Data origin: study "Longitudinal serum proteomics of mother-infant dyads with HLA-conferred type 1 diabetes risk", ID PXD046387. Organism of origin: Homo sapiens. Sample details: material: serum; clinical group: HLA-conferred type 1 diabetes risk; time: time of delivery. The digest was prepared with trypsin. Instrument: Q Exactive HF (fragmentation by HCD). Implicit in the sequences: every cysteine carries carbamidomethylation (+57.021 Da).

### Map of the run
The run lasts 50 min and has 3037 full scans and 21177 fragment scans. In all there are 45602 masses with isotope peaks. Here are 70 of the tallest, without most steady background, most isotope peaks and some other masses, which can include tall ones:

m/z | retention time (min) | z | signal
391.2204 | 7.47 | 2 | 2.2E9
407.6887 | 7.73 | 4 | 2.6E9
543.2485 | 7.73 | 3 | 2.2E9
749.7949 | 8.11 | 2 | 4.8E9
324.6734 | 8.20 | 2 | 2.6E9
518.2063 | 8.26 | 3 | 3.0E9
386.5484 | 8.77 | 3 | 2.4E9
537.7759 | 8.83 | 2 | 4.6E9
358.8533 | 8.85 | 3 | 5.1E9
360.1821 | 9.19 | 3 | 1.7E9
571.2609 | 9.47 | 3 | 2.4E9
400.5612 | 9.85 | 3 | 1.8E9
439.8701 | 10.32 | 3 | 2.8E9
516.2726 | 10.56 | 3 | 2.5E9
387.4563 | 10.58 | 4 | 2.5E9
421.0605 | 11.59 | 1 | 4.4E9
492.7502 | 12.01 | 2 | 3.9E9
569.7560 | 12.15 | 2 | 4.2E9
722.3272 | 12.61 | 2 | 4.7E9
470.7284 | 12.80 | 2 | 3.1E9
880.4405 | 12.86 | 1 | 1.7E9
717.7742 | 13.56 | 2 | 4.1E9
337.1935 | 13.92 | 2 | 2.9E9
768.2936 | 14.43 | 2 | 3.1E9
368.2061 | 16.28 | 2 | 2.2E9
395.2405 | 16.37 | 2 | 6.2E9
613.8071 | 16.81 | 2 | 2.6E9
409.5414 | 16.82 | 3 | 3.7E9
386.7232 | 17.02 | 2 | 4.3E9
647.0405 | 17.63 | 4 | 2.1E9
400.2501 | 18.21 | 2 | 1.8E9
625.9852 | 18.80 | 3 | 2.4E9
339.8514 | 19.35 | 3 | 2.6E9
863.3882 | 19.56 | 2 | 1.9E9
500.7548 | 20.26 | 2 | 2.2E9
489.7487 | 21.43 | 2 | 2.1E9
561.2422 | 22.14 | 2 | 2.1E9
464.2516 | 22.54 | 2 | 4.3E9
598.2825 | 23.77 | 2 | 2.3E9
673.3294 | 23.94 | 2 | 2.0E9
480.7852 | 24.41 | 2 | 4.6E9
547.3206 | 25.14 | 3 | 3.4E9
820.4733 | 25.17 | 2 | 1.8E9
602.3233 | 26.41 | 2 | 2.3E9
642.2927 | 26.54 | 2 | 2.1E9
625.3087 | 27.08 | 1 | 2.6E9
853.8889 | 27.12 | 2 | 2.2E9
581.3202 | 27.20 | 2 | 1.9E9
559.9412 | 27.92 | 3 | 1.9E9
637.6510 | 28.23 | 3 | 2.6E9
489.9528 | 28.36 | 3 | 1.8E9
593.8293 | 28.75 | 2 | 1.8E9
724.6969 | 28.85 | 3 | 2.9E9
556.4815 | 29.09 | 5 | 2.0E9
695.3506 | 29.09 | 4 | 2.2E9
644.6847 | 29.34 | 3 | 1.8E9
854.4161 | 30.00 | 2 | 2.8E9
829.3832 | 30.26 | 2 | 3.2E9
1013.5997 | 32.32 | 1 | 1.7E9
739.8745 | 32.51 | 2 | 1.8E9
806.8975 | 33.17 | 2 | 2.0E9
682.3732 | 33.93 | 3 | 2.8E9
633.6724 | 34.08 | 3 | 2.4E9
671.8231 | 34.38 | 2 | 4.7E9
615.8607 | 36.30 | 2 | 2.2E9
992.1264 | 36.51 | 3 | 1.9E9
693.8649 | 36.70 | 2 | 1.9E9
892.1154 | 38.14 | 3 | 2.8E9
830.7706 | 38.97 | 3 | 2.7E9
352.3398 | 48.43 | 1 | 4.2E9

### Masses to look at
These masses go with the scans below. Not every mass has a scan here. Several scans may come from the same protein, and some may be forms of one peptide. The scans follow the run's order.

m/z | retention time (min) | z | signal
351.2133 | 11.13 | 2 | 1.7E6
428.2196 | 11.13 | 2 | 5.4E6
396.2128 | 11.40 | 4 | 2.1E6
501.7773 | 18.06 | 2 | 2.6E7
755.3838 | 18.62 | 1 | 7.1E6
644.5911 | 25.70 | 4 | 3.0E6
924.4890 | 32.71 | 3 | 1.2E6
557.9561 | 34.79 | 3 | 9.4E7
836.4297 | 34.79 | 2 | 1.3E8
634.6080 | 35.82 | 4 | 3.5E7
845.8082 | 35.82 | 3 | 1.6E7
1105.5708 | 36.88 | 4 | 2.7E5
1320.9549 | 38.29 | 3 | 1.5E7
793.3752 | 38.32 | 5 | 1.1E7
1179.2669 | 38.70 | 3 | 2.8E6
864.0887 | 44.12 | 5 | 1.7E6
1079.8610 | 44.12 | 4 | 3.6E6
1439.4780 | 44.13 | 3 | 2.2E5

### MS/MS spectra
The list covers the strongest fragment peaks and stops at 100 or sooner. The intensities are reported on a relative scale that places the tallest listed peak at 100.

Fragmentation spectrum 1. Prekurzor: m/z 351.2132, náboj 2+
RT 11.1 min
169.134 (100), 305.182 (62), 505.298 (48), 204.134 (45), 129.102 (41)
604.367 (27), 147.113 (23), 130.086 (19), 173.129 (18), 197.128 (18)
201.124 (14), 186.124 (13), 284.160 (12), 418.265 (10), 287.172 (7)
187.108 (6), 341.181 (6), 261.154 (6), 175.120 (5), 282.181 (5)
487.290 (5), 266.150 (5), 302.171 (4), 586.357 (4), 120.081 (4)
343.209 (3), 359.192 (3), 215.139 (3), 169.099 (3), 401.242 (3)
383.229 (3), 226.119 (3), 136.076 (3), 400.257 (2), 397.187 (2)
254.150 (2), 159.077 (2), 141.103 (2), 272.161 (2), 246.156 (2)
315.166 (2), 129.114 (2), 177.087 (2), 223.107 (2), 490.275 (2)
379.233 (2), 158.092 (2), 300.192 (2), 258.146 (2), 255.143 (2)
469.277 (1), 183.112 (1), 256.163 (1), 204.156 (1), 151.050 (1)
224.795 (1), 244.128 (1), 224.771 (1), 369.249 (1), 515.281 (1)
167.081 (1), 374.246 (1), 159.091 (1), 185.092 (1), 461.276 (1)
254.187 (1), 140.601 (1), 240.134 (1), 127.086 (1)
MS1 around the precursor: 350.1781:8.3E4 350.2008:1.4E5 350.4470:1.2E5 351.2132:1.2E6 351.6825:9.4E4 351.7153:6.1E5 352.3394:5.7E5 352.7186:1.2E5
First choice: PVSLTGK
Confidence: firm, 99%
Lower-ranked matches: none in contention
Ion assignments: 147.113 (y1), 204.134 (y2), 305.182 (y3), 418.265 (y4), 505.298 (y5), 604.367 (y6), 197.128 (b2), 284.160 (b3), 129.102 (y1-H2O), 130.086 (y1-NH3), 186.124 (y2-H2O), 187.108 (y2-NH3), 287.172 (y3-H2O), 400.257 (y4-H2O), 401.242 (y4-NH3), 201.124 (y4-NH3 2+), 487.290 (y5-H2O), 586.357 (y6-H2O), 266.150 (b3-H2O), 379.233 (b4-H2O), 169.134 (a2), 256.163 (a3), 159.077 (internal-TG), 215.139 (internal-LT), 254.150 (internal-LTG-H2O), 272.161 (internal-LTG), 282.181 (internal-VSL-H2O), 300.192 (internal-VSL), 302.171 (internal-SLT), 359.192 (internal-SLTG)

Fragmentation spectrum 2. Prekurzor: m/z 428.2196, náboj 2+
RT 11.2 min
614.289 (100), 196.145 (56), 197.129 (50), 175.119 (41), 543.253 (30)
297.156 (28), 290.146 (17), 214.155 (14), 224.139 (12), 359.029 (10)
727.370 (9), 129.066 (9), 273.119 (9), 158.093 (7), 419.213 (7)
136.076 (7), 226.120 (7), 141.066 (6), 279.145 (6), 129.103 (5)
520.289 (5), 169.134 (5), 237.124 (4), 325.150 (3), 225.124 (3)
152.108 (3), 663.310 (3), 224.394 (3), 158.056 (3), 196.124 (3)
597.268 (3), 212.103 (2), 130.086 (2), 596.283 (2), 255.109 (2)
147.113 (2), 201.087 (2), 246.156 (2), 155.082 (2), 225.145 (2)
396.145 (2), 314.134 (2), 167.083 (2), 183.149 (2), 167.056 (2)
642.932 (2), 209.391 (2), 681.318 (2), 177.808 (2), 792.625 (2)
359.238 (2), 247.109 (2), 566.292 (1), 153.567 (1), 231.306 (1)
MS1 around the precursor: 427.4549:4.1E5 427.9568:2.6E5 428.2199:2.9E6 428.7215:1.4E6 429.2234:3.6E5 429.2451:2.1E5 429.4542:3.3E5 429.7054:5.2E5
First choice: QLAN[Ammonia-loss]GVDR
Confidence: fair, 70%
Lower-ranked matches: something unlisted, speculative, 30%
Ion assignments: 175.119 (y1), 290.146 (y2), 543.253 (y5), 614.289 (y6), 727.370 (y7), 566.292 (b6), 681.318 (b7), 158.093 (y1-NH3), 273.119 (y2-NH3), 596.283 (y6-H2O), 597.268 (y6-NH3), 224.139 (b2-H2O), 225.124 (b2-NH3), 663.310 (b7-H2O), 214.155 (a2), 419.213 (parent-H2O 2+), 325.150 (internal-AN[Ammonia-loss]GV)

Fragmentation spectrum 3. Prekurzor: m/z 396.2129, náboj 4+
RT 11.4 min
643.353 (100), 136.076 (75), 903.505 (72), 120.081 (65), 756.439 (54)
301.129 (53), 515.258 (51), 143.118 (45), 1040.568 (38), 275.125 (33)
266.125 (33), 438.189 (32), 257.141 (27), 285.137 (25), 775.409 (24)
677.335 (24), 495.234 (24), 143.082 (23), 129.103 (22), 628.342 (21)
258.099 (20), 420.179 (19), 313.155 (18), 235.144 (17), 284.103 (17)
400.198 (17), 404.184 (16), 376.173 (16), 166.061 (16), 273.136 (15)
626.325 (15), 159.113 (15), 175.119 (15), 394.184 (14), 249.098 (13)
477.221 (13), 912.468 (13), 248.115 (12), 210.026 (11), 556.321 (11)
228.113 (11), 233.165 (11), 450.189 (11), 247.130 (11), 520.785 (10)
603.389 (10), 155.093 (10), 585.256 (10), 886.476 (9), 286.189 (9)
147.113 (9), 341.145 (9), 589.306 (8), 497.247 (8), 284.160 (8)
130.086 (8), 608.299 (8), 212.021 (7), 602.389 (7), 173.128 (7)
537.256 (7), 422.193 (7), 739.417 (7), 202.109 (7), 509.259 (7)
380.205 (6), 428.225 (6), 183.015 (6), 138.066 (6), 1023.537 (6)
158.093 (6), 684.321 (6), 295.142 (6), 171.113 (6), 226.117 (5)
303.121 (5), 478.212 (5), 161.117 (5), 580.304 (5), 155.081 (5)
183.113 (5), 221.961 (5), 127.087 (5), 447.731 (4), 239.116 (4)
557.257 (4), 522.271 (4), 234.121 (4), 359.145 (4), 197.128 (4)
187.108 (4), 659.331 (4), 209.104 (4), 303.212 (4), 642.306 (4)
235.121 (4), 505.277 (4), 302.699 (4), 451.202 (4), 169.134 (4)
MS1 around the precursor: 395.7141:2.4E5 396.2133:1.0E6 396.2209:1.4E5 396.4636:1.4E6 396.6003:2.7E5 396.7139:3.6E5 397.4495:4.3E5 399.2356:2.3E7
First choice: AAVYHHFISD[Dehydrated]GVRK
Confidence: fair, 80%
Lower-ranked matches: something unlisted, speculative, 20%
Ion assignments: 147.113 (y1), 303.212 (y2), 556.321 (y5), 643.353 (y6), 756.439 (y7), 903.505 (y8), 1040.568 (y9), 520.785 (y9 2+), 589.306 (y10 2+), 143.082 (b2), 394.184 (b11 3+), 129.103 (y1-H2O), 130.086 (y1-NH3), 286.189 (y2-NH3), 626.325 (y6-NH3), 739.417 (y7-NH3), 886.476 (y8-NH3), 1023.537 (y9-NH3), 580.304 (y10-H2O 2+), 341.145 (internal-SD[Dehydrated]GV), 400.198 (internal-VYH), 422.193 (internal-HHF), 438.189 (internal-YHH), 537.256 (internal-VYHH), 585.256 (internal-YHHF), 120.081 (imm F), 136.076 (imm Y)

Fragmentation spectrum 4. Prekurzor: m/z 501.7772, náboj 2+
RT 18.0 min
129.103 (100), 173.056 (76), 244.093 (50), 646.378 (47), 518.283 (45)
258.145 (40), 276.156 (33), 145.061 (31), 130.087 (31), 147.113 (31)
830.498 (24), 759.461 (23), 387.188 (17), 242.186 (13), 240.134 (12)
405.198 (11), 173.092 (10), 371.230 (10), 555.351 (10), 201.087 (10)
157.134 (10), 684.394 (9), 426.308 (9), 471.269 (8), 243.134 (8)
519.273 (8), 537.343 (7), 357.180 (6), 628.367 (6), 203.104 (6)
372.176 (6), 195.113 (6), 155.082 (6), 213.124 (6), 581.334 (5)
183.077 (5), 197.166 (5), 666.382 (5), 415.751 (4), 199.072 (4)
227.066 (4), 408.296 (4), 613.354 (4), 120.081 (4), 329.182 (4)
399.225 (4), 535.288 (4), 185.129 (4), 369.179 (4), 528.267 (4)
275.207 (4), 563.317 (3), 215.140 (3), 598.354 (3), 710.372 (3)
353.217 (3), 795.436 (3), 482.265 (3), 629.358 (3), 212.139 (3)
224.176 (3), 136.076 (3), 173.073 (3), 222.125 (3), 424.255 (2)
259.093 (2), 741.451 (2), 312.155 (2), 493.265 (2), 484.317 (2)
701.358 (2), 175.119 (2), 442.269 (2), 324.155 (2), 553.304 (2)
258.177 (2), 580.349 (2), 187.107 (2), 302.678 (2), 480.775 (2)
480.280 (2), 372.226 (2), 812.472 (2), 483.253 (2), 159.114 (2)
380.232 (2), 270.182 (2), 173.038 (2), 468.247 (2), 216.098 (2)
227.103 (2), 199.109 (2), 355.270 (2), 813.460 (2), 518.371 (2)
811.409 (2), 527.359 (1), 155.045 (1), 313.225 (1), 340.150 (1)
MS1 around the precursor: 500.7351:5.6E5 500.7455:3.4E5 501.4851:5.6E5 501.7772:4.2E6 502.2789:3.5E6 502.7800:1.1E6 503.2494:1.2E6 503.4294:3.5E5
First choice: [Carbamyl]-EALKLEEK
Confidence: good, 90%
Lower-ranked matches: none in contention
Ion assignments: 147.113 (y1), 276.156 (y2), 405.198 (y3), 518.283 (y4), 646.378 (y5), 759.461 (y6), 380.232 (y6 2+), 830.498 (y7), 415.751 (y7 2+), 173.056 (b1), 244.093 (b2), 357.180 (b3), 598.354 (b5), 129.103 (y1-H2O), 130.087 (y1-NH3), 258.145 (y2-H2O), 387.188 (y3-H2O), 628.367 (y5-H2O), 741.451 (y6-H2O), 371.230 (y6-H2O 2+), 468.247 (b4-NH3), 580.349 (b5-H2O), 581.334 (b5-NH3), 710.372 (b6-NH3), 145.061 (a1), 216.098 (a2), 329.182 (a3), 493.265 (parent-NH3 2+), 157.134 (internal-AL-CO), 185.129 (internal-AL), 215.140 (internal-LE-CO), 242.186 (internal-LK), 243.134 (internal-LE), 259.093 (internal-EE), 313.225 (internal-ALK), 355.270 (internal-LKL), 372.176 (internal-LEE), 426.308 (internal-ALKL)

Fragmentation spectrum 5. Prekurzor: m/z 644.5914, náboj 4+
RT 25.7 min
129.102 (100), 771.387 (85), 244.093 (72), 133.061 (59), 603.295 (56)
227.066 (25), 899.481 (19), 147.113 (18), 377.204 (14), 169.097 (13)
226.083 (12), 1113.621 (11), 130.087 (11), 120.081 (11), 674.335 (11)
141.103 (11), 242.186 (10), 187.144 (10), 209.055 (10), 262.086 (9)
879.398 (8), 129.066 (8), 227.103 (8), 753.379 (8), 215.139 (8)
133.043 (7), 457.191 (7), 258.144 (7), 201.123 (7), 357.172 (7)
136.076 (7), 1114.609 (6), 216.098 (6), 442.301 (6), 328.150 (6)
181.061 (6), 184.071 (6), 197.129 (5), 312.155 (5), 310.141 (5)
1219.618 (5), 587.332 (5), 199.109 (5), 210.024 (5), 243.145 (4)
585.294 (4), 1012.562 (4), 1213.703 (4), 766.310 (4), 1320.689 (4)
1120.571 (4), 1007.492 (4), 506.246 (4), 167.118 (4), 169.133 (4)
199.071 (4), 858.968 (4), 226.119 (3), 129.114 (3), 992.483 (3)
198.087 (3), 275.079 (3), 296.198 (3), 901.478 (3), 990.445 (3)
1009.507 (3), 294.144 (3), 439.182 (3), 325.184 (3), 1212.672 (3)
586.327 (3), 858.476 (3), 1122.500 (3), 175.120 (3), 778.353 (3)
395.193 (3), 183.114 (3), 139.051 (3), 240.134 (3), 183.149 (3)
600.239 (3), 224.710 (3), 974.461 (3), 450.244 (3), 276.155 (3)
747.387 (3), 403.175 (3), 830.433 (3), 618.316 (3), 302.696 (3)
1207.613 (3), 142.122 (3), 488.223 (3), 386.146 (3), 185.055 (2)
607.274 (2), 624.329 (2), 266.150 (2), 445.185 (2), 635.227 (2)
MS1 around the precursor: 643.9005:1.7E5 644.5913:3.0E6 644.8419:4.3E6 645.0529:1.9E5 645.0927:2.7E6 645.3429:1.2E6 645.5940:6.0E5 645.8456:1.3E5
First choice: DQLTCNKFDLKVTIKPAPETEK
Confidence: firm, 99%
Lower-ranked matches: none in contention
Ion assignments: 147.113 (y1), 276.155 (y2), 377.204 (y3), 506.246 (y4), 603.295 (y5), 674.335 (y6), 771.387 (y7), 899.481 (y8), 450.244 (y8 2+), 1012.562 (y9), 1113.621 (y10), 1212.672 (y11), 858.476 (y15 2+), 244.093 (b2), 357.172 (b3), 1122.500 (b9), 129.102 (y1-H2O), 130.087 (y1-NH3), 258.144 (y2-H2O), 585.294 (y5-H2O), 753.379 (y7-H2O), 226.083 (b2-H2O), 227.066 (b2-NH3), 600.239 (b5-H2O), 990.445 (b8-NH3), 830.433 (b14-NH3 2+), 216.098 (a2), 141.103 (internal-PA-CO), 169.097 (internal-PA), 183.114 (internal-VT-H2O), 187.144 (internal-LT-CO), 197.129 (internal-LT-H2O), 199.109 (internal-PE-CO), 201.123 (internal-VT), 215.139 (internal-LT), 227.103 (internal-PE), 242.186 (internal-LK), 243.145 (internal-NK), 262.086 (internal-TC), 266.150 (internal-PAP), 275.079 (internal-CN), 310.141 (internal-PET-H2O), 328.150 (internal-PET), 395.193 (internal-PAPE), 403.175 (internal-CNK), 442.301 (internal-LKVT), 457.191 (internal-PETE), 120.081 (imm F), 133.043 (imm C(cam))

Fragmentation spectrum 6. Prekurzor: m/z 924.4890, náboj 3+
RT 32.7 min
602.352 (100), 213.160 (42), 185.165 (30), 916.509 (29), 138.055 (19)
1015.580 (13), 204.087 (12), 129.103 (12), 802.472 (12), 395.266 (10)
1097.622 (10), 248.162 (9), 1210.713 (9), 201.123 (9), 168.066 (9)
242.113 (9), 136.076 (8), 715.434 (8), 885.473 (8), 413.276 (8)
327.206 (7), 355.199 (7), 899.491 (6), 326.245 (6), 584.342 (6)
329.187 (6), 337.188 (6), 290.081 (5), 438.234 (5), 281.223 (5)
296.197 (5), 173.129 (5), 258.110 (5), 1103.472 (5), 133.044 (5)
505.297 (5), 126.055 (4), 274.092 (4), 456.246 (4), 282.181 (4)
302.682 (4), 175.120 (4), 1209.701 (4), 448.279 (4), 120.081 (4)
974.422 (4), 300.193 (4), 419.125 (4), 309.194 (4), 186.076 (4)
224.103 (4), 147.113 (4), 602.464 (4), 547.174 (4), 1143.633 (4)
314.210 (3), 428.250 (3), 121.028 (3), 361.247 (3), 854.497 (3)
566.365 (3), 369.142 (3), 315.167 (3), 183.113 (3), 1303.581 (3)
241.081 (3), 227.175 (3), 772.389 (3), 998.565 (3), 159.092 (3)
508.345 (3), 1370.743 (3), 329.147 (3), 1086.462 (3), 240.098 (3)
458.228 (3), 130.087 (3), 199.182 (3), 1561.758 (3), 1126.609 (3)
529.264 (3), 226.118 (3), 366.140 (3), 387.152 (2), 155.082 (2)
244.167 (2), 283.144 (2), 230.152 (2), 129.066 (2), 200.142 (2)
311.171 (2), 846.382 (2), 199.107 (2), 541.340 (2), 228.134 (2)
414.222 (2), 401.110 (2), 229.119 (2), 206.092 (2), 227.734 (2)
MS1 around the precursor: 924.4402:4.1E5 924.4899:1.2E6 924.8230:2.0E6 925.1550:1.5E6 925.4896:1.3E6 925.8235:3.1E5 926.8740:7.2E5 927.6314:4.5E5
First choice: VLISLQEAKDICEEQVNSLPGSITK
Confidence: firm, 99%
Lower-ranked matches: none in contention
Ion assignments: 147.113 (y1), 248.162 (y2), 361.247 (y3), 448.279 (y4), 505.297 (y5), 602.352 (y6), 715.434 (y7), 802.472 (y8), 916.509 (y9), 1015.580 (y10), 1143.633 (y11), 1561.758 (y14), 213.160 (b2), 326.245 (b3), 413.276 (b4), 854.497 (b8), 1097.622 (b10), 1210.713 (b11), 1370.743 (b12), 129.103 (y1-H2O), 130.087 (y1-NH3), 230.152 (y2-H2O), 584.342 (y6-H2O), 899.491 (y9-NH3), 998.565 (y10-NH3), 1126.609 (y11-NH3), 395.266 (b4-H2O), 508.345 (b5-H2O), 185.165 (a2), 155.082 (internal-PG), 173.129 (internal-IS-CO), 183.113 (internal-IS-H2O), 199.182 (internal-LI-CO), 200.142 (internal-AK), 201.123 (internal-IS), 224.103 (internal-PGS-H2O), 227.175 (internal-LI), 228.134 (internal-QV), 229.119 (internal-DI), 240.098 (internal-QE-H2O), 242.113 (internal-PGS), 258.110 (internal-QE), 290.081 (internal-CE), 296.197 (internal-LIS-H2O), 314.210 (internal-LIS), 315.167 (internal-AKD), 329.147 (internal-QEA), 355.199 (internal-SLPG), 369.142 (internal-EEQ-H2O), 387.152 (internal-EEQ), 401.110 (internal-CEE-H2O), 419.125 (internal-CEE), 428.250 (internal-AKDI), 456.246 (internal-PGSIT), 458.228 (internal-SLQE), 133.044 (imm C(cam))

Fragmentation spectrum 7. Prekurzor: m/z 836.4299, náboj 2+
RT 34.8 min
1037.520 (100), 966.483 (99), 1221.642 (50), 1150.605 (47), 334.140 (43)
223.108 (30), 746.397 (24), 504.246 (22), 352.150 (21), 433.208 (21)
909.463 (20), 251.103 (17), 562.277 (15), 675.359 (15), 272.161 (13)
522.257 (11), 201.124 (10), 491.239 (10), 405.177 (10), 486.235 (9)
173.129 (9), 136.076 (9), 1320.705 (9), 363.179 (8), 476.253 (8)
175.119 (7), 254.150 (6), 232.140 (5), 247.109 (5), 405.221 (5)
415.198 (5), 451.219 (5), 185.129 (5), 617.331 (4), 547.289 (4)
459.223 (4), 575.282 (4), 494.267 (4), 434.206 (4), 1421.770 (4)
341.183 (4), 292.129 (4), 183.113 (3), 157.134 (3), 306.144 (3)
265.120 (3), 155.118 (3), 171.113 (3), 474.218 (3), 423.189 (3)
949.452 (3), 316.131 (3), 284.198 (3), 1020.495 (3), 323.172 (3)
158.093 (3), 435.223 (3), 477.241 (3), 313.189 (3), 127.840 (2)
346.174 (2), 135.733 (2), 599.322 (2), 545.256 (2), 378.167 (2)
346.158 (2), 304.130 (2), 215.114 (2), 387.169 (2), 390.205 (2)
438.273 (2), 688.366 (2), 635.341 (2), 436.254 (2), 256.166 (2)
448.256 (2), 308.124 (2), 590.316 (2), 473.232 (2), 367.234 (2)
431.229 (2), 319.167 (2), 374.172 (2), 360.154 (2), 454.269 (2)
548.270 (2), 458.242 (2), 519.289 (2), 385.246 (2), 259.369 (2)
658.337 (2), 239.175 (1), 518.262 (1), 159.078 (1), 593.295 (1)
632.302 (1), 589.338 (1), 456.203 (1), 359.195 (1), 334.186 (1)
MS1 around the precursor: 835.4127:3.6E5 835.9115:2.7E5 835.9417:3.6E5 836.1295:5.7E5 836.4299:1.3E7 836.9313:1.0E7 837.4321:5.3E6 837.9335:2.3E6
First choice: SYTVAIAGYALAQMGR
Confidence: firm, 99%
Lower-ranked matches: none in contention
Ion assignments: 175.119 (y1), 232.140 (y2), 363.179 (y3), 491.239 (y4), 562.277 (y5), 675.359 (y6), 746.397 (y7), 909.463 (y8), 966.483 (y9), 1037.520 (y10), 1150.605 (y11), 1221.642 (y12), 1320.705 (y13), 1421.770 (y14), 251.103 (b2), 352.150 (b3), 451.219 (b4), 522.257 (b5), 635.341 (b6), 158.093 (y1-NH3), 215.114 (y2-NH3), 346.158 (y3-NH3), 473.232 (y4-H2O), 474.218 (y4-NH3), 545.256 (y5-NH3), 658.337 (y6-NH3), 949.452 (y9-NH3), 1020.495 (y10-NH3), 334.140 (b3-H2O), 433.208 (b4-H2O), 504.246 (b5-H2O), 617.331 (b6-H2O), 688.366 (b7-H2O), 223.108 (a2), 157.134 (internal-AI-CO), 171.113 (internal-VA), 173.129 (internal-TV-CO), 183.113 (internal-TV-H2O), 185.129 (internal-AI), 201.124 (internal-TV), 247.109 (internal-YT-H2O), 254.150 (internal-TVA-H2O), 256.166 (internal-AIA), 265.120 (internal-YT), 272.161 (internal-TVA), 284.198 (internal-VAI), 292.129 (internal-AGY), 313.189 (internal-LAQ), 385.246 (internal-TVAI), 435.223 (internal-YTVA), 136.076 (imm Y)

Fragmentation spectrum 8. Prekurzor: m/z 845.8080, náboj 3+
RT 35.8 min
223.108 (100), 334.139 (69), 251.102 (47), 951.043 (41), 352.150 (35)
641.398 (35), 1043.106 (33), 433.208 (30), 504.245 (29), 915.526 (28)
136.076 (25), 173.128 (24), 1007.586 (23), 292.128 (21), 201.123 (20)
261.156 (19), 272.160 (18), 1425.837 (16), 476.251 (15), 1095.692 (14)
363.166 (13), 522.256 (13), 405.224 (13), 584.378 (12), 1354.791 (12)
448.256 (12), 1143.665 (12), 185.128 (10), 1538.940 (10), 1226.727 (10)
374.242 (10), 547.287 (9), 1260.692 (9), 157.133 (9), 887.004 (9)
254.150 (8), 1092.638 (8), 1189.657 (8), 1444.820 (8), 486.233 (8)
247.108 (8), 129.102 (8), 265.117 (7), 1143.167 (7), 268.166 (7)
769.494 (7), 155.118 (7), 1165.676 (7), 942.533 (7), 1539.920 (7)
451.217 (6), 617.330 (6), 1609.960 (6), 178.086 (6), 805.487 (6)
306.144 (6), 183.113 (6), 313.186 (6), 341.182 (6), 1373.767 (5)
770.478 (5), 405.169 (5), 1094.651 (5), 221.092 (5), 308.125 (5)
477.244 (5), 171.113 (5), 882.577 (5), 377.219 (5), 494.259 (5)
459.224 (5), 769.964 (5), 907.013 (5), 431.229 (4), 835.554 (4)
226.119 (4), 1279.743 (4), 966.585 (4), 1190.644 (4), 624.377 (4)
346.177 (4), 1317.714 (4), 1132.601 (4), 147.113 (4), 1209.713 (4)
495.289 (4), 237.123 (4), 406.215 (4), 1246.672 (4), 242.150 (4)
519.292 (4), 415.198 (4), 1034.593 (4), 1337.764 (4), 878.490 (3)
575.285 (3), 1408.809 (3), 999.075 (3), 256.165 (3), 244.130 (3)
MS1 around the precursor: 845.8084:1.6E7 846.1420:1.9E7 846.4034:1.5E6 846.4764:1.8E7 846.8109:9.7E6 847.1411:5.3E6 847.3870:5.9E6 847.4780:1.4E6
Against scan 7, this peptide measures about 863.56 Da heavier. Recurring here: that scan's b2, b3, b4 and b5. Moved by the same mass: that scan's y2 to 1095.692 (y10 here), y4 to 1354.791 (y12 here), y5 to 1425.837 (y13 here), y7 to 1609.960 (y15 here).
First choice: SYTVAIAGYALAQMGRLKGPLLNK
Confidence: firm, 99%
Lower-ranked matches: none in contention
Ion assignments: 147.113 (y1), 261.156 (y2), 374.242 (y3), 584.378 (y5), 641.398 (y6), 769.494 (y7), 882.577 (y8), 1095.692 (y10), 1354.791 (y12), 1425.837 (y13), 769.964 (y14 2+), 1609.960 (y15), 805.487 (y15 2+), 915.526 (y17 2+), 951.043 (y18 2+), 1007.586 (y19 2+), 1043.106 (y20 2+), 1092.638 (y21 2+), 1143.167 (y22 2+), 251.102 (b2), 352.150 (b3), 451.217 (b4), 522.256 (b5), 129.102 (y1-H2O), 244.130 (y2-NH3), 624.377 (y6-NH3), 1209.713 (y11-NH3), 1337.764 (y12-NH3), 1408.809 (y13-NH3), 907.013 (y17-NH3 2+), 942.533 (y18-NH3 2+), 999.075 (y19-NH3 2+), 1034.593 (y20-NH3 2+), 334.139 (b3-H2O), 433.208 (b4-H2O), 504.245 (b5-H2O), 617.330 (b6-H2O), 223.108 (a2), 494.259 (a5), 157.133 (internal-AI-CO), 171.113 (internal-VA), 173.128 (internal-TV-CO), 183.113 (internal-TV-H2O), 185.128 (internal-AI), 201.123 (internal-TV), 221.092 (internal-GY), 237.123 (internal-YT-CO), 242.150 (internal-IAG), 247.108 (internal-YT-H2O), 254.150 (internal-TVA-H2O), 256.165 (internal-AIA), 265.117 (internal-YT), 268.166 (internal-GPL), 272.160 (internal-TVA), 292.128 (internal-AGY), 313.186 (internal-LAQ), 363.166 (internal-AGYA), 136.076 (imm Y), 1143.665 (y22 2+ isotope)

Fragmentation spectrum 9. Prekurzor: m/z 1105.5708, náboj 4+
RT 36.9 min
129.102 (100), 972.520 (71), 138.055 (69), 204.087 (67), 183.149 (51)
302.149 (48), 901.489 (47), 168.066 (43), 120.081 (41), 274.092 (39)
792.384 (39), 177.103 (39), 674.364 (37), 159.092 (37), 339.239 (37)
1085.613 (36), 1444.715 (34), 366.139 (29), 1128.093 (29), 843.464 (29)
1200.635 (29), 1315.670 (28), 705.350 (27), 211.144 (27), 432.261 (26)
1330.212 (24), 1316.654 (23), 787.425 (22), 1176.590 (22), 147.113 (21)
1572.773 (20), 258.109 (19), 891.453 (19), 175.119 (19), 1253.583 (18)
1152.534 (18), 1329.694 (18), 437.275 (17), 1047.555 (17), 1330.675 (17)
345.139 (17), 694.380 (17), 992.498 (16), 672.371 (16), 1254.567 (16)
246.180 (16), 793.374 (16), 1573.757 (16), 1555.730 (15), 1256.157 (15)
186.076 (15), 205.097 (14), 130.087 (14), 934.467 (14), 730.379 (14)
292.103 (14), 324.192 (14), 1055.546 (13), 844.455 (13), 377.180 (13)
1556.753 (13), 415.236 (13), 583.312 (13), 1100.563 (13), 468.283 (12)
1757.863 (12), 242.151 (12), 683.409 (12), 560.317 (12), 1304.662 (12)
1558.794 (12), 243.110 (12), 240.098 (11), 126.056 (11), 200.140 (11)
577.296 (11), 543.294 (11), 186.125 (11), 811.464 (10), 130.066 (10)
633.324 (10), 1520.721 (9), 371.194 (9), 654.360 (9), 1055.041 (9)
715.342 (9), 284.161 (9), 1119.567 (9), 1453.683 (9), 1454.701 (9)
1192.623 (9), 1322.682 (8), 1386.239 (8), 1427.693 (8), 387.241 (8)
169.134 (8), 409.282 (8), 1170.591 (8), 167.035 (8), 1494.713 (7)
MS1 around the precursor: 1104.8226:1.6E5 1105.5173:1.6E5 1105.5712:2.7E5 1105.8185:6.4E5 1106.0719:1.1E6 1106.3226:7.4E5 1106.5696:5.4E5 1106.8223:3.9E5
First choice: GFPIKEDFLEQSEQLFGAKPVSLTGKQEDDLANINQWVK
Confidence: firm, 99%
Lower-ranked matches: none in contention
Ion assignments: 147.113 (y1), 246.180 (y2), 432.261 (y3), 560.317 (y4), 674.364 (y5), 901.489 (y7), 972.520 (y8), 1085.613 (y9), 1200.635 (y10), 1315.670 (y11), 1444.715 (y12), 1572.773 (y13), 1757.863 (y15), 1128.093 (y20 2+), 1256.157 (y23 2+), 1329.694 (y24 2+), 1386.239 (y25 2+), 205.097 (b2), 302.149 (b3), 415.236 (b4), 672.371 (b6), 934.467 (b8), 1047.555 (b9), 1176.590 (b10), 1304.662 (b11), 1520.721 (b13), 129.102 (y1-H2O), 130.087 (y1-NH3), 543.294 (y4-NH3), 1427.693 (y12-NH3), 1555.730 (y13-NH3), 1119.567 (y20-NH3 2+), 654.360 (b6-H2O), 1322.682 (b24-H2O 2+), 177.103 (a2), 387.241 (a4), 284.161 (internal-PVS), 339.239 (internal-PIK), 345.139 (internal-EQS), 371.194 (internal-LEQ), 468.283 (internal-PIKE), 583.312 (internal-PIKED), 730.379 (internal-PIKEDF), 120.081 (imm F), 159.092 (imm W)

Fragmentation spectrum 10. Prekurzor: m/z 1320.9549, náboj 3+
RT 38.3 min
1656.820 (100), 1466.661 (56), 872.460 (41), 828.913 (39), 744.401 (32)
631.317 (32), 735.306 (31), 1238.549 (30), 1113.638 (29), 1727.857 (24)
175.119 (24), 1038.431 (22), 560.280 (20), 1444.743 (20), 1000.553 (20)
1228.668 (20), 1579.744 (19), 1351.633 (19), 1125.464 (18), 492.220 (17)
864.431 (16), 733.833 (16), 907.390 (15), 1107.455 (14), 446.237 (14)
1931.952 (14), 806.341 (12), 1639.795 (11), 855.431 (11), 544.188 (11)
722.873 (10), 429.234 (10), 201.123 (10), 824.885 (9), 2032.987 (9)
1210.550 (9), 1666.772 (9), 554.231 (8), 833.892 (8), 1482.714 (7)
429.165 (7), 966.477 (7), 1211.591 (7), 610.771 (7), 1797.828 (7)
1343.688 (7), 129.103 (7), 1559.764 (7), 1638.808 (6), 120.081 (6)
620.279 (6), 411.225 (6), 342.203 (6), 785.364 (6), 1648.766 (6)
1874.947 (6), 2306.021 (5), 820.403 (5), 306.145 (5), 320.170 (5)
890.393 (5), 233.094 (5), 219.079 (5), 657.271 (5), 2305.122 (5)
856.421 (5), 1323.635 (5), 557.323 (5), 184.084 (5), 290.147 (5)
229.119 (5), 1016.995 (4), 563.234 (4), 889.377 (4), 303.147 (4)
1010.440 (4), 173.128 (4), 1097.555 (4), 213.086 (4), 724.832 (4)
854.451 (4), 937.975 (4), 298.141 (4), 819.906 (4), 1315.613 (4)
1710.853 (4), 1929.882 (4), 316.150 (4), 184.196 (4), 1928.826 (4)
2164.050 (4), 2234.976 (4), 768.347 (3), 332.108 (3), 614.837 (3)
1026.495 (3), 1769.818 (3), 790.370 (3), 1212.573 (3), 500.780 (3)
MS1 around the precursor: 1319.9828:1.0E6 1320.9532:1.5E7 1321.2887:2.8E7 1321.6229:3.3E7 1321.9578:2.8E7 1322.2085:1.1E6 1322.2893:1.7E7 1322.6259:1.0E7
First choice: YRGDQDATMSILDISMMTGFAPDTDDLKQLANGVDR
Confidence: firm, 99%
Lower-ranked matches: none in contention
Ion assignments: 175.119 (y1), 290.147 (y2), 446.237 (y4), 560.280 (y5), 631.317 (y6), 744.401 (y7), 872.460 (y8), 1000.553 (y9), 500.780 (y9 2+), 1113.638 (y10), 557.323 (y10 2+), 1228.668 (y11), 614.837 (y11 2+), 1343.688 (y12), 1444.743 (y13), 722.873 (y13 2+), 1559.764 (y14), 1656.820 (y15), 828.913 (y15 2+), 1727.857 (y16), 864.431 (y16 2+), 937.975 (y17 2+), 1931.952 (y18), 966.477 (y18 2+), 2032.987 (y19), 1016.995 (y19 2+), 2164.050 (y20), 320.170 (b2), 492.220 (b4), 620.279 (b5), 735.306 (b6), 806.341 (b7), 907.390 (b8), 1038.431 (b9), 1125.464 (b10), 563.234 (b10 2+), 1238.549 (b11), 1351.633 (b12), 1466.661 (b13), 733.833 (b13 2+), 1579.744 (b14), 790.370 (b14 2+), 1666.772 (b15), 833.892 (b15 2+), 1797.828 (b16), 854.451 (y8-H2O), 855.431 (y8-NH3), 1638.808 (y15-H2O), 1639.795 (y15-NH3), 819.906 (y15-H2O 2+), 820.403 (y15-NH3 2+), 303.147 (b2-NH3), 889.377 (b8-H2O), 1107.455 (b10-H2O), 554.231 (b10-H2O 2+), 610.771 (b11-H2O 2+), 724.832 (b13-H2O 2+), 1648.766 (b15-H2O), 824.885 (b15-H2O 2+), 1010.440 (a9), 1210.550 (a11), 1323.635 (a12), 1769.818 (a16), 173.128 (internal-SI-CO), 201.123 (internal-SI), 213.086 (internal-PD), 219.079 (internal-MS), 229.119 (internal-LD), 233.094 (internal-TM), 298.141 (internal-DIS-H2O), 306.145 (internal-TGF), 316.150 (internal-DIS), 332.108 (internal-DTD), 342.203 (internal-ILD), 429.165 (internal-PDTD), 429.234 (internal-SILD), 544.188 (internal-PDTDD), 657.271 (internal-PDTDDL), 120.081 (imm F)

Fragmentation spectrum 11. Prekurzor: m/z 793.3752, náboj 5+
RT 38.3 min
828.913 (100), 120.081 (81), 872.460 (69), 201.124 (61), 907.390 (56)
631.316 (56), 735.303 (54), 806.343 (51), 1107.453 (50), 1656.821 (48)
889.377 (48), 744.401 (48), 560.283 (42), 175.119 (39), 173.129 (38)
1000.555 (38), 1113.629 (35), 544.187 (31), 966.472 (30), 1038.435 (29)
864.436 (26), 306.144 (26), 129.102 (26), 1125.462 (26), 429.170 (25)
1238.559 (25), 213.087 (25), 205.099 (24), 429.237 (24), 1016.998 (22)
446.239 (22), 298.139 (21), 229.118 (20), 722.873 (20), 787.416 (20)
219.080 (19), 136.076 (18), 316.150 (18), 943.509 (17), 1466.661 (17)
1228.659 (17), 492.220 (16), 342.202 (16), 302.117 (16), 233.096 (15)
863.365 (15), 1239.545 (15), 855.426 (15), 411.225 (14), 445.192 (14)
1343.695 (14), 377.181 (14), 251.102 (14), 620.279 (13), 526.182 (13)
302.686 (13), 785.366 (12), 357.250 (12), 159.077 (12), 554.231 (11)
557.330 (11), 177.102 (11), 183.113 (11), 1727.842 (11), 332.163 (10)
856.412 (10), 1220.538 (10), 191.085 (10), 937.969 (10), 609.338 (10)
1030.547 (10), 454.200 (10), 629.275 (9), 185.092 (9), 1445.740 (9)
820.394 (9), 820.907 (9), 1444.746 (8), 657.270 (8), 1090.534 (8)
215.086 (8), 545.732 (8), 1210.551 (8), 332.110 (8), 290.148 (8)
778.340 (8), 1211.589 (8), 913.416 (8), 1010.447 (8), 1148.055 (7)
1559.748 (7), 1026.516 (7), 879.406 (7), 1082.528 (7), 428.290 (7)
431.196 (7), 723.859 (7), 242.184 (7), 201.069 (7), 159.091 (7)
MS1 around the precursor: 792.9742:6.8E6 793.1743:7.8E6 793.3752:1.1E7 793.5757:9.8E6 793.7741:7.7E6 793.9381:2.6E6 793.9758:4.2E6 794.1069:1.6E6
First choice: YRGDQDATMSILDISMMTGFAPDTDDLKQLANGVDR picked at isotope +2
Confidence: firm, 99%
Lower-ranked matches: none in contention
Ion assignments: 175.119 (y1), 290.148 (y2), 446.239 (y4), 560.283 (y5), 631.316 (y6), 744.401 (y7), 872.460 (y8), 1000.555 (y9), 1113.629 (y10), 557.330 (y10 2+), 1228.659 (y11), 1343.695 (y12), 1444.746 (y13), 722.873 (y13 2+), 1559.748 (y14), 1656.821 (y15), 828.913 (y15 2+), 1727.842 (y16), 864.436 (y16 2+), 937.969 (y17 2+), 966.472 (y18 2+), 1016.998 (y19 2+), 1082.528 (y20 2+), 1148.055 (y21 2+), 492.220 (b4), 620.279 (b5), 735.303 (b6), 806.343 (b7), 907.390 (b8), 454.200 (b8 2+), 1038.435 (b9), 1125.462 (b10), 1238.559 (b11), 1466.661 (b13), 855.426 (y8-NH3), 820.394 (y15-NH3 2+), 889.377 (b8-H2O), 445.192 (b8-H2O 2+), 1107.453 (b10-H2O), 554.231 (b10-H2O 2+), 1220.538 (b11-H2O), 1210.551 (a11), 159.077 (internal-TG), 173.129 (internal-SI-CO), 177.102 (internal-GF-CO), 183.113 (internal-SI-H2O), 185.092 (internal-PD-CO), 191.085 (internal-MS-CO), 201.069 (internal-MS-H2O), 201.124 (internal-SI), 205.099 (internal-GF), 213.087 (internal-PD), 215.086 (internal-TM-H2O), 219.080 (internal-MS), 229.118 (internal-LD), 233.096 (internal-TM), 298.139 (internal-DIS-H2O), 306.144 (internal-TGF), 316.150 (internal-DIS), 332.110 (internal-DTD), 332.163 (internal-MSI), 342.202 (internal-ILD), 377.181 (internal-TGFA), 429.237 (internal-SILD), 431.196 (internal-FAPD), 544.187 (internal-PDTDD), 657.270 (internal-PDTDDL), 120.081 (imm F), 136.076 (imm Y), 1445.740 (y13 isotope)

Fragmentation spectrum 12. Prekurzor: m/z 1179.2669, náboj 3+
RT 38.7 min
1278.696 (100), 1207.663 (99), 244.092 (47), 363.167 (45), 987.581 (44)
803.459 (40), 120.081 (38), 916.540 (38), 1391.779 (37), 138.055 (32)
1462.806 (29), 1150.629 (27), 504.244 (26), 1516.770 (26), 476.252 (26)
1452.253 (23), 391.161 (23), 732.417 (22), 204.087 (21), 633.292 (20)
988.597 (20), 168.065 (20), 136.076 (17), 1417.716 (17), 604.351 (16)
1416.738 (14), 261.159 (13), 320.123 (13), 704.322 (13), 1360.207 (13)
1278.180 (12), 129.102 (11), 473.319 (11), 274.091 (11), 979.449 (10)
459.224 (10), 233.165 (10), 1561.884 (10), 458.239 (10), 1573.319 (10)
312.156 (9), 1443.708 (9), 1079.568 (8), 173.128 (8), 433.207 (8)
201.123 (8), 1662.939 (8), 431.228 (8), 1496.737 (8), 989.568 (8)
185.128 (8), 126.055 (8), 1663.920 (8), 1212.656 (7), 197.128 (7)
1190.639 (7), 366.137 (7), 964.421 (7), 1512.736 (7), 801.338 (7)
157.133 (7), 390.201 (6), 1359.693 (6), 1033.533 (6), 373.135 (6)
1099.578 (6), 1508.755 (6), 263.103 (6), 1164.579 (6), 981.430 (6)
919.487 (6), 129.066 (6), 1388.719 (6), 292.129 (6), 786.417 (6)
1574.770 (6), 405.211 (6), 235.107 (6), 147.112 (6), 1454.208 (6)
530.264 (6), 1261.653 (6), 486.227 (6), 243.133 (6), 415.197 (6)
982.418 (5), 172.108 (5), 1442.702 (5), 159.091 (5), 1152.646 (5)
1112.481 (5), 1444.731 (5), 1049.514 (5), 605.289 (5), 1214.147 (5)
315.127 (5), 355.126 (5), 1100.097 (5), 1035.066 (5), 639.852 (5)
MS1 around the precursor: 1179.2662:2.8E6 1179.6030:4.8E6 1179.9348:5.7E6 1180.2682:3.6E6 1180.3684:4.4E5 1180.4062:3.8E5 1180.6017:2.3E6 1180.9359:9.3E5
First choice: AGDFLEANYMNLQRSYTVAIAGYALAQMGRLK
Confidence: firm, 99%
Lower-ranked matches: none in contention
Ion assignments: 147.112 (y1), 473.319 (y4), 604.351 (y5), 732.417 (y6), 803.459 (y7), 916.540 (y8), 987.581 (y9), 1150.629 (y10), 1207.663 (y11), 1278.696 (y12), 639.852 (y12 2+), 1391.779 (y13), 1462.806 (y14), 1561.884 (y15), 1662.939 (y16), 1035.066 (y19 2+), 1212.656 (y22 2+), 1278.180 (y23 2+), 1416.738 (y25 2+), 1452.253 (y26 2+), 1516.770 (y27 2+), 1573.319 (y28 2+), 129.066 (b2), 244.092 (b3), 391.161 (b4), 504.244 (b5), 633.292 (b6), 704.322 (b7), 981.430 (b9), 1112.481 (b10), 129.102 (y1-H2O), 786.417 (y7-NH3), 1190.639 (y11-NH3), 1261.653 (y12-NH3), 486.227 (b5-H2O), 801.338 (b8-NH3), 979.449 (b17-NH3 2+), 363.167 (a4), 476.252 (a5), 605.289 (a6), 157.133 (internal-AI-CO), 173.128 (internal-TV-CO), 185.128 (internal-AI), 201.123 (internal-TV), 233.165 (internal-FL-CO), 235.107 (internal-YA), 243.133 (internal-LE), 261.159 (internal-FL), 263.103 (internal-DF), 292.129 (internal-AGY), 315.127 (internal-EAN), 320.123 (internal-GDF), 390.201 (internal-FLE), 405.211 (internal-IAGY), 433.207 (internal-GDFL), 120.081 (imm F), 136.076 (imm Y)

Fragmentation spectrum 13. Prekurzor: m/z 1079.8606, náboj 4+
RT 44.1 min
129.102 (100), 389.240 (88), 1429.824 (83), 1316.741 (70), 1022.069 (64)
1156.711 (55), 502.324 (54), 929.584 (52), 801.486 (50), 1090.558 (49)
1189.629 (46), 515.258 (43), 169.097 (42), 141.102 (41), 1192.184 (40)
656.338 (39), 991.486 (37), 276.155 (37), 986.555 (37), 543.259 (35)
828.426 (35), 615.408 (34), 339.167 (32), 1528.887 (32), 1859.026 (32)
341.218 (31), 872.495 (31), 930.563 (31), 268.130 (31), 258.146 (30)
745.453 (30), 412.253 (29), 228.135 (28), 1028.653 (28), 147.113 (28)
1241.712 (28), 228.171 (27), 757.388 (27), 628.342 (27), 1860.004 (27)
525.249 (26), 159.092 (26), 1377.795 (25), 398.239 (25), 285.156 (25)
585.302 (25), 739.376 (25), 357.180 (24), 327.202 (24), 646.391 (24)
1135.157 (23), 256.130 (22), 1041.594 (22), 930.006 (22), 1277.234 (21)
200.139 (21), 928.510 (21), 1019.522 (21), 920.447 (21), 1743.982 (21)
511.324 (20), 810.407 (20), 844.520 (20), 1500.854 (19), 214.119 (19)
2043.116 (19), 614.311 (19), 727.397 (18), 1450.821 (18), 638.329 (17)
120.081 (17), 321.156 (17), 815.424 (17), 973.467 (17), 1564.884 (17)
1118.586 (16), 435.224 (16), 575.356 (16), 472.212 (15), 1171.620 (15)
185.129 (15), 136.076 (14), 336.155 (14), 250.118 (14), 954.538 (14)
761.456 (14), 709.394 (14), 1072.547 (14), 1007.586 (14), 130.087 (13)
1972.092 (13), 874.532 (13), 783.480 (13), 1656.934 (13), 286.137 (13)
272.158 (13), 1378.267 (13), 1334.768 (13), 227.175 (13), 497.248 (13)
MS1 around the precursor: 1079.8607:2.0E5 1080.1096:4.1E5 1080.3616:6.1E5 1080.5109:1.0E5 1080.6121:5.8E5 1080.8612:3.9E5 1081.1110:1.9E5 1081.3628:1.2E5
First choice: APSTWLTAYVVKVFSLAVNLIAIDSQVLCGAVKWLILEK
Confidence: firm, 99%
Lower-ranked matches: none in contention
Ion assignments: 147.113 (y1), 276.155 (y2), 389.240 (y3), 502.324 (y4), 615.408 (y5), 801.486 (y6), 929.584 (y7), 1028.653 (y8), 1156.711 (y10), 1316.741 (y11), 1429.824 (y12), 1528.887 (y13), 1743.982 (y15), 872.495 (y15 2+), 1859.026 (y16), 930.006 (y16 2+), 1972.092 (y17), 986.555 (y17 2+), 2043.116 (y18), 1022.069 (y18 2+), 1135.157 (y20 2+), 1192.184 (y21 2+), 1241.712 (y22 2+), 1277.234 (y23 2+), 1450.821 (y26 2+), 169.097 (b2), 256.130 (b3), 357.180 (b4), 543.259 (b5), 656.338 (b6), 757.388 (b7), 828.426 (b8), 991.486 (b9), 1090.558 (b10), 1189.629 (b11), 1500.854 (b28 2+), 129.102 (y1-H2O), 130.087 (y1-NH3), 258.146 (y2-H2O), 783.480 (y6-H2O), 339.167 (b4-H2O), 525.249 (b5-H2O), 638.329 (b6-H2O), 739.376 (b7-H2O), 810.407 (b8-H2O), 1072.547 (b10-H2O), 1171.620 (b11-H2O), 141.102 (a2), 228.135 (a3), 515.258 (a5), 628.342 (a6), 185.129 (internal-LA), 214.119 (internal-VN), 227.175 (internal-LI), 228.171 (internal-VK), 285.156 (internal-AVN), 327.202 (internal-VNL), 336.155 (internal-TAY), 341.218 (internal-NLI), 398.239 (internal-LAVN), 412.253 (internal-NLIA), 435.224 (internal-TAYV), 585.302 (internal-PSTWL), 120.081 (imm F), 136.076 (imm Y), 159.092 (imm W)

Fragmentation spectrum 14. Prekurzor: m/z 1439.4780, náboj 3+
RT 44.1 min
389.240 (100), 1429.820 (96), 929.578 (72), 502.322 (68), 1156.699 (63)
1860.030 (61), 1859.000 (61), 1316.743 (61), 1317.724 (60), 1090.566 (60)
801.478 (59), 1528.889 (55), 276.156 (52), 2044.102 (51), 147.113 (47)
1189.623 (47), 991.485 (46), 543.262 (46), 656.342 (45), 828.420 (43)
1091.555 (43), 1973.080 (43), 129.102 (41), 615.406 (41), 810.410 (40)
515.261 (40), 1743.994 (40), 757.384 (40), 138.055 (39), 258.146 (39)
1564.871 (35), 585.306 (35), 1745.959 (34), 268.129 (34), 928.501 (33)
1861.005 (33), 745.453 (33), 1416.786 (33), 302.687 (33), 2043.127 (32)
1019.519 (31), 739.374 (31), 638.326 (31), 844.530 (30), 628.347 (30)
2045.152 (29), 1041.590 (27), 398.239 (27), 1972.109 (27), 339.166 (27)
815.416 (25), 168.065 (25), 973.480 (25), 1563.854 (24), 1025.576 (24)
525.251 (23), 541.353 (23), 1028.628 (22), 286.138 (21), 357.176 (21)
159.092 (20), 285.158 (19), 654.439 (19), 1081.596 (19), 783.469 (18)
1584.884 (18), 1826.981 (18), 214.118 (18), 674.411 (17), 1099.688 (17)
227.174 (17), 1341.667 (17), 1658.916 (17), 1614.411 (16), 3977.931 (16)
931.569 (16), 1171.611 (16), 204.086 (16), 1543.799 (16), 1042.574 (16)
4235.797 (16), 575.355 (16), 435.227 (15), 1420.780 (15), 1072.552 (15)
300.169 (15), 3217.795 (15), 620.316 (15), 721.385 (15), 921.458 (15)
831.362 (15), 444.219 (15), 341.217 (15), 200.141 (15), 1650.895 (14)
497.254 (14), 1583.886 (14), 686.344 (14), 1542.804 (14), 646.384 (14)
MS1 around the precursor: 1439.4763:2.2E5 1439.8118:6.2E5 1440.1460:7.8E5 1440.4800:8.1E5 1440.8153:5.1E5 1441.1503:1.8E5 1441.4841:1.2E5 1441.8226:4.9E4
Same neutral mass as scan 13, at another charge and at about the same time. The peaks in common include that scan's y10, y11, y12, y13, y15, y16, y17 and y18.
First choice: APSTWLTAYVVKVFSLAVNLIAIDSQVLCGAVKWLILEK
Confidence: firm, 99%
Lower-ranked matches: none in contention
Ion assignments: 147.113 (y1), 276.156 (y2), 389.240 (y3), 502.322 (y4), 615.406 (y5), 801.478 (y6), 929.578 (y7), 1099.688 (y9), 1156.699 (y10), 1316.743 (y11), 1429.820 (y12), 1528.889 (y13), 1743.994 (y15), 1859.000 (y16), 1972.109 (y17), 2043.127 (y18), 357.176 (b4), 543.262 (b5), 656.342 (b6), 757.384 (b7), 828.420 (b8), 991.485 (b9), 1090.566 (b10), 1189.623 (b11), 1317.724 (b12), 1416.786 (b13), 1563.854 (b14), 1650.895 (b15), 129.102 (y1-H2O), 258.146 (y2-H2O), 783.469 (y6-H2O), 339.166 (b4-H2O), 525.251 (b5-H2O), 638.326 (b6-H2O), 739.374 (b7-H2O), 810.410 (b8-H2O), 973.480 (b9-H2O), 1072.552 (b10-H2O), 1171.611 (b11-H2O), 1745.959 (b16-H2O), 515.261 (a5), 628.347 (a6), 214.118 (internal-VN), 227.174 (internal-LI), 268.129 (internal-PST-H2O), 286.138 (internal-PST), 300.169 (internal-WL), 341.217 (internal-NLI), 398.239 (internal-LAVN), 435.227 (internal-TAYV), 541.353 (internal-KWLI), 585.306 (internal-PSTWL), 159.092 (imm W)

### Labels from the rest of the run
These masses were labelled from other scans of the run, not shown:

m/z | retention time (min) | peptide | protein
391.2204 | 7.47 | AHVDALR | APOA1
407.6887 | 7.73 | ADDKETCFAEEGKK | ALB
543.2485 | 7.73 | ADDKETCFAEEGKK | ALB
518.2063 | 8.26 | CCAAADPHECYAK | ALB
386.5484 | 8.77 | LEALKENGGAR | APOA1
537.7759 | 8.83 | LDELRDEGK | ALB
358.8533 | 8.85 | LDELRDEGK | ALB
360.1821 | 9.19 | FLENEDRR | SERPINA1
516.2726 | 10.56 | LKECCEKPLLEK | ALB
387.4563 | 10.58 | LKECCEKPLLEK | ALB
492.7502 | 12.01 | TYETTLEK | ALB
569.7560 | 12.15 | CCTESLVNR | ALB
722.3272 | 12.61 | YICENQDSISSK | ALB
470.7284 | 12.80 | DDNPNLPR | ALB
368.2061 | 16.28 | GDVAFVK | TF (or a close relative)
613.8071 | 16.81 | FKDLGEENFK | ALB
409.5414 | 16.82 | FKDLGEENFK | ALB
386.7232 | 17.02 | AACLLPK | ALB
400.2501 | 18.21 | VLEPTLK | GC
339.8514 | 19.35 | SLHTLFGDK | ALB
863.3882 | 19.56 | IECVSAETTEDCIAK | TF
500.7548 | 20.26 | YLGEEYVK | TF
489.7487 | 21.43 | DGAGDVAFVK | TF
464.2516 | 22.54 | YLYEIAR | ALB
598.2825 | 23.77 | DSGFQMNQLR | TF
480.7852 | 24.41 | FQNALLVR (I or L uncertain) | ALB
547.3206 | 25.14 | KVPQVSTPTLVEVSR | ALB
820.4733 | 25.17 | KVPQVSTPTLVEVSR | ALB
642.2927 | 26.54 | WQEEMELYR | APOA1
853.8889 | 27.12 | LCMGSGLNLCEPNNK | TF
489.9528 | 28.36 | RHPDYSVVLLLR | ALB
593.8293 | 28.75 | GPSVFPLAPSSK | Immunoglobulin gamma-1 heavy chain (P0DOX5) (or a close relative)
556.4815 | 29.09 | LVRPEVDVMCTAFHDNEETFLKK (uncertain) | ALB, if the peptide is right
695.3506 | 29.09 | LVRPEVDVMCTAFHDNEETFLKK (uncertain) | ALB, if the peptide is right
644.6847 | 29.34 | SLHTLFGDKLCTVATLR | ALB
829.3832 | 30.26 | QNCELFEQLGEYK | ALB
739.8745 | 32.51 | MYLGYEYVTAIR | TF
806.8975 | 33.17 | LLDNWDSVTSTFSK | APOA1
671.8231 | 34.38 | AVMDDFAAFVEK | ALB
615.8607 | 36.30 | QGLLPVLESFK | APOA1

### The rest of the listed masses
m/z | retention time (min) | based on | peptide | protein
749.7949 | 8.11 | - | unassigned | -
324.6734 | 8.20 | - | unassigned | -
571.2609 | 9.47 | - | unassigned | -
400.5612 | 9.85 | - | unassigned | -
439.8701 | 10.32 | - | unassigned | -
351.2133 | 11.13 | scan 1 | PVSLTGK | SERPINF2
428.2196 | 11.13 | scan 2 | QLAN[Ammonia-loss]GVDR (uncertain) | C3, if the peptide is right
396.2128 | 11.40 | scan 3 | AAVYHHFISD[Dehydrated]GVRK (uncertain) | C3, if the peptide is right
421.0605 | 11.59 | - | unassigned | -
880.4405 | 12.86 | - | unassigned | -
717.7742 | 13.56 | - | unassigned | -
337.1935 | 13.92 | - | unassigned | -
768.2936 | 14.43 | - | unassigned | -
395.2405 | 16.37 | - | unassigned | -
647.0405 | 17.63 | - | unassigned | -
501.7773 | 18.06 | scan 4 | [Carbamyl]-EALKLEEK | C3
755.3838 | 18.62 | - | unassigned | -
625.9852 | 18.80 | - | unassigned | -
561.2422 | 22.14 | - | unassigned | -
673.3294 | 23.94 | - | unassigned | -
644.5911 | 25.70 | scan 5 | DQLTCNKFDLKVTIKPAPETEK | C3
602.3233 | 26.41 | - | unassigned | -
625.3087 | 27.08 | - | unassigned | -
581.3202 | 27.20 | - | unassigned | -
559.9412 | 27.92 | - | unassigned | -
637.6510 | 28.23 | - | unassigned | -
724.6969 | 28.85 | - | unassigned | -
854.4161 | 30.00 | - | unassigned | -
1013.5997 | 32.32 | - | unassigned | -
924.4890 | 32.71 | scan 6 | VLISLQEAKDICEEQVNSLPGSITK | C3
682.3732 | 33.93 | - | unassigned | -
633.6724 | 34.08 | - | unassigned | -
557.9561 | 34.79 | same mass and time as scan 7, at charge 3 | SYTVAIAGYALAQMGR | C3
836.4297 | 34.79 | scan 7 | SYTVAIAGYALAQMGR | C3
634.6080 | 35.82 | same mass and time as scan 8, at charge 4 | SYTVAIAGYALAQMGRLKGPLLNK | C3
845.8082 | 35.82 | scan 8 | SYTVAIAGYALAQMGRLKGPLLNK | C3
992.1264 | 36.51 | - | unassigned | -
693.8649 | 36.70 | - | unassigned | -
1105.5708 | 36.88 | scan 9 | GFPIKEDFLEQSEQLFGAKPVSLTGKQEDDLANINQWVK | SERPINF2
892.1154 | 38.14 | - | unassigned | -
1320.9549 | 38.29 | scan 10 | YRGDQDATMSILDISMMTGFAPDTDDLKQLANGVDR | C3
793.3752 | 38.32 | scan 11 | YRGDQDATMSILDISMMTGFAPDTDDLKQLANGVDR picked at isotope +2 | C3
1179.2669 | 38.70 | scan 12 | AGDFLEANYMNLQRSYTVAIAGYALAQMGRLK | C3
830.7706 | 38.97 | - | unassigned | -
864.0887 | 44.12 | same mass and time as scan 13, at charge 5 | APSTWLTAYVVKVFSLAVNLIAIDSQVLCGAVKWLILEK | C3
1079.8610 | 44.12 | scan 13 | APSTWLTAYVVKVFSLAVNLIAIDSQVLCGAVKWLILEK | C3
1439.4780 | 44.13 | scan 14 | APSTWLTAYVVKVFSLAVNLIAIDSQVLCGAVKWLILEK | C3
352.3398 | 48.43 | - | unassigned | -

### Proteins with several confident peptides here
- Scans 1 and 9: 2 peptides of Alpha-2-antiplasmin (SERPINF2, P08697). These scans cover residues 171-209 of its 491 residues.
- Scans 4, 5, 6, 7, 8, 10, 11, 12, 13 and 14: 8 peptides of Complement C3 (C3, P01024). These scans cover residues 1073-1111, 1147-1209, 1354-1375, 1392-1427 and 1592-1599 of its 1663 residues. Scans 2 and 3 may belong here too.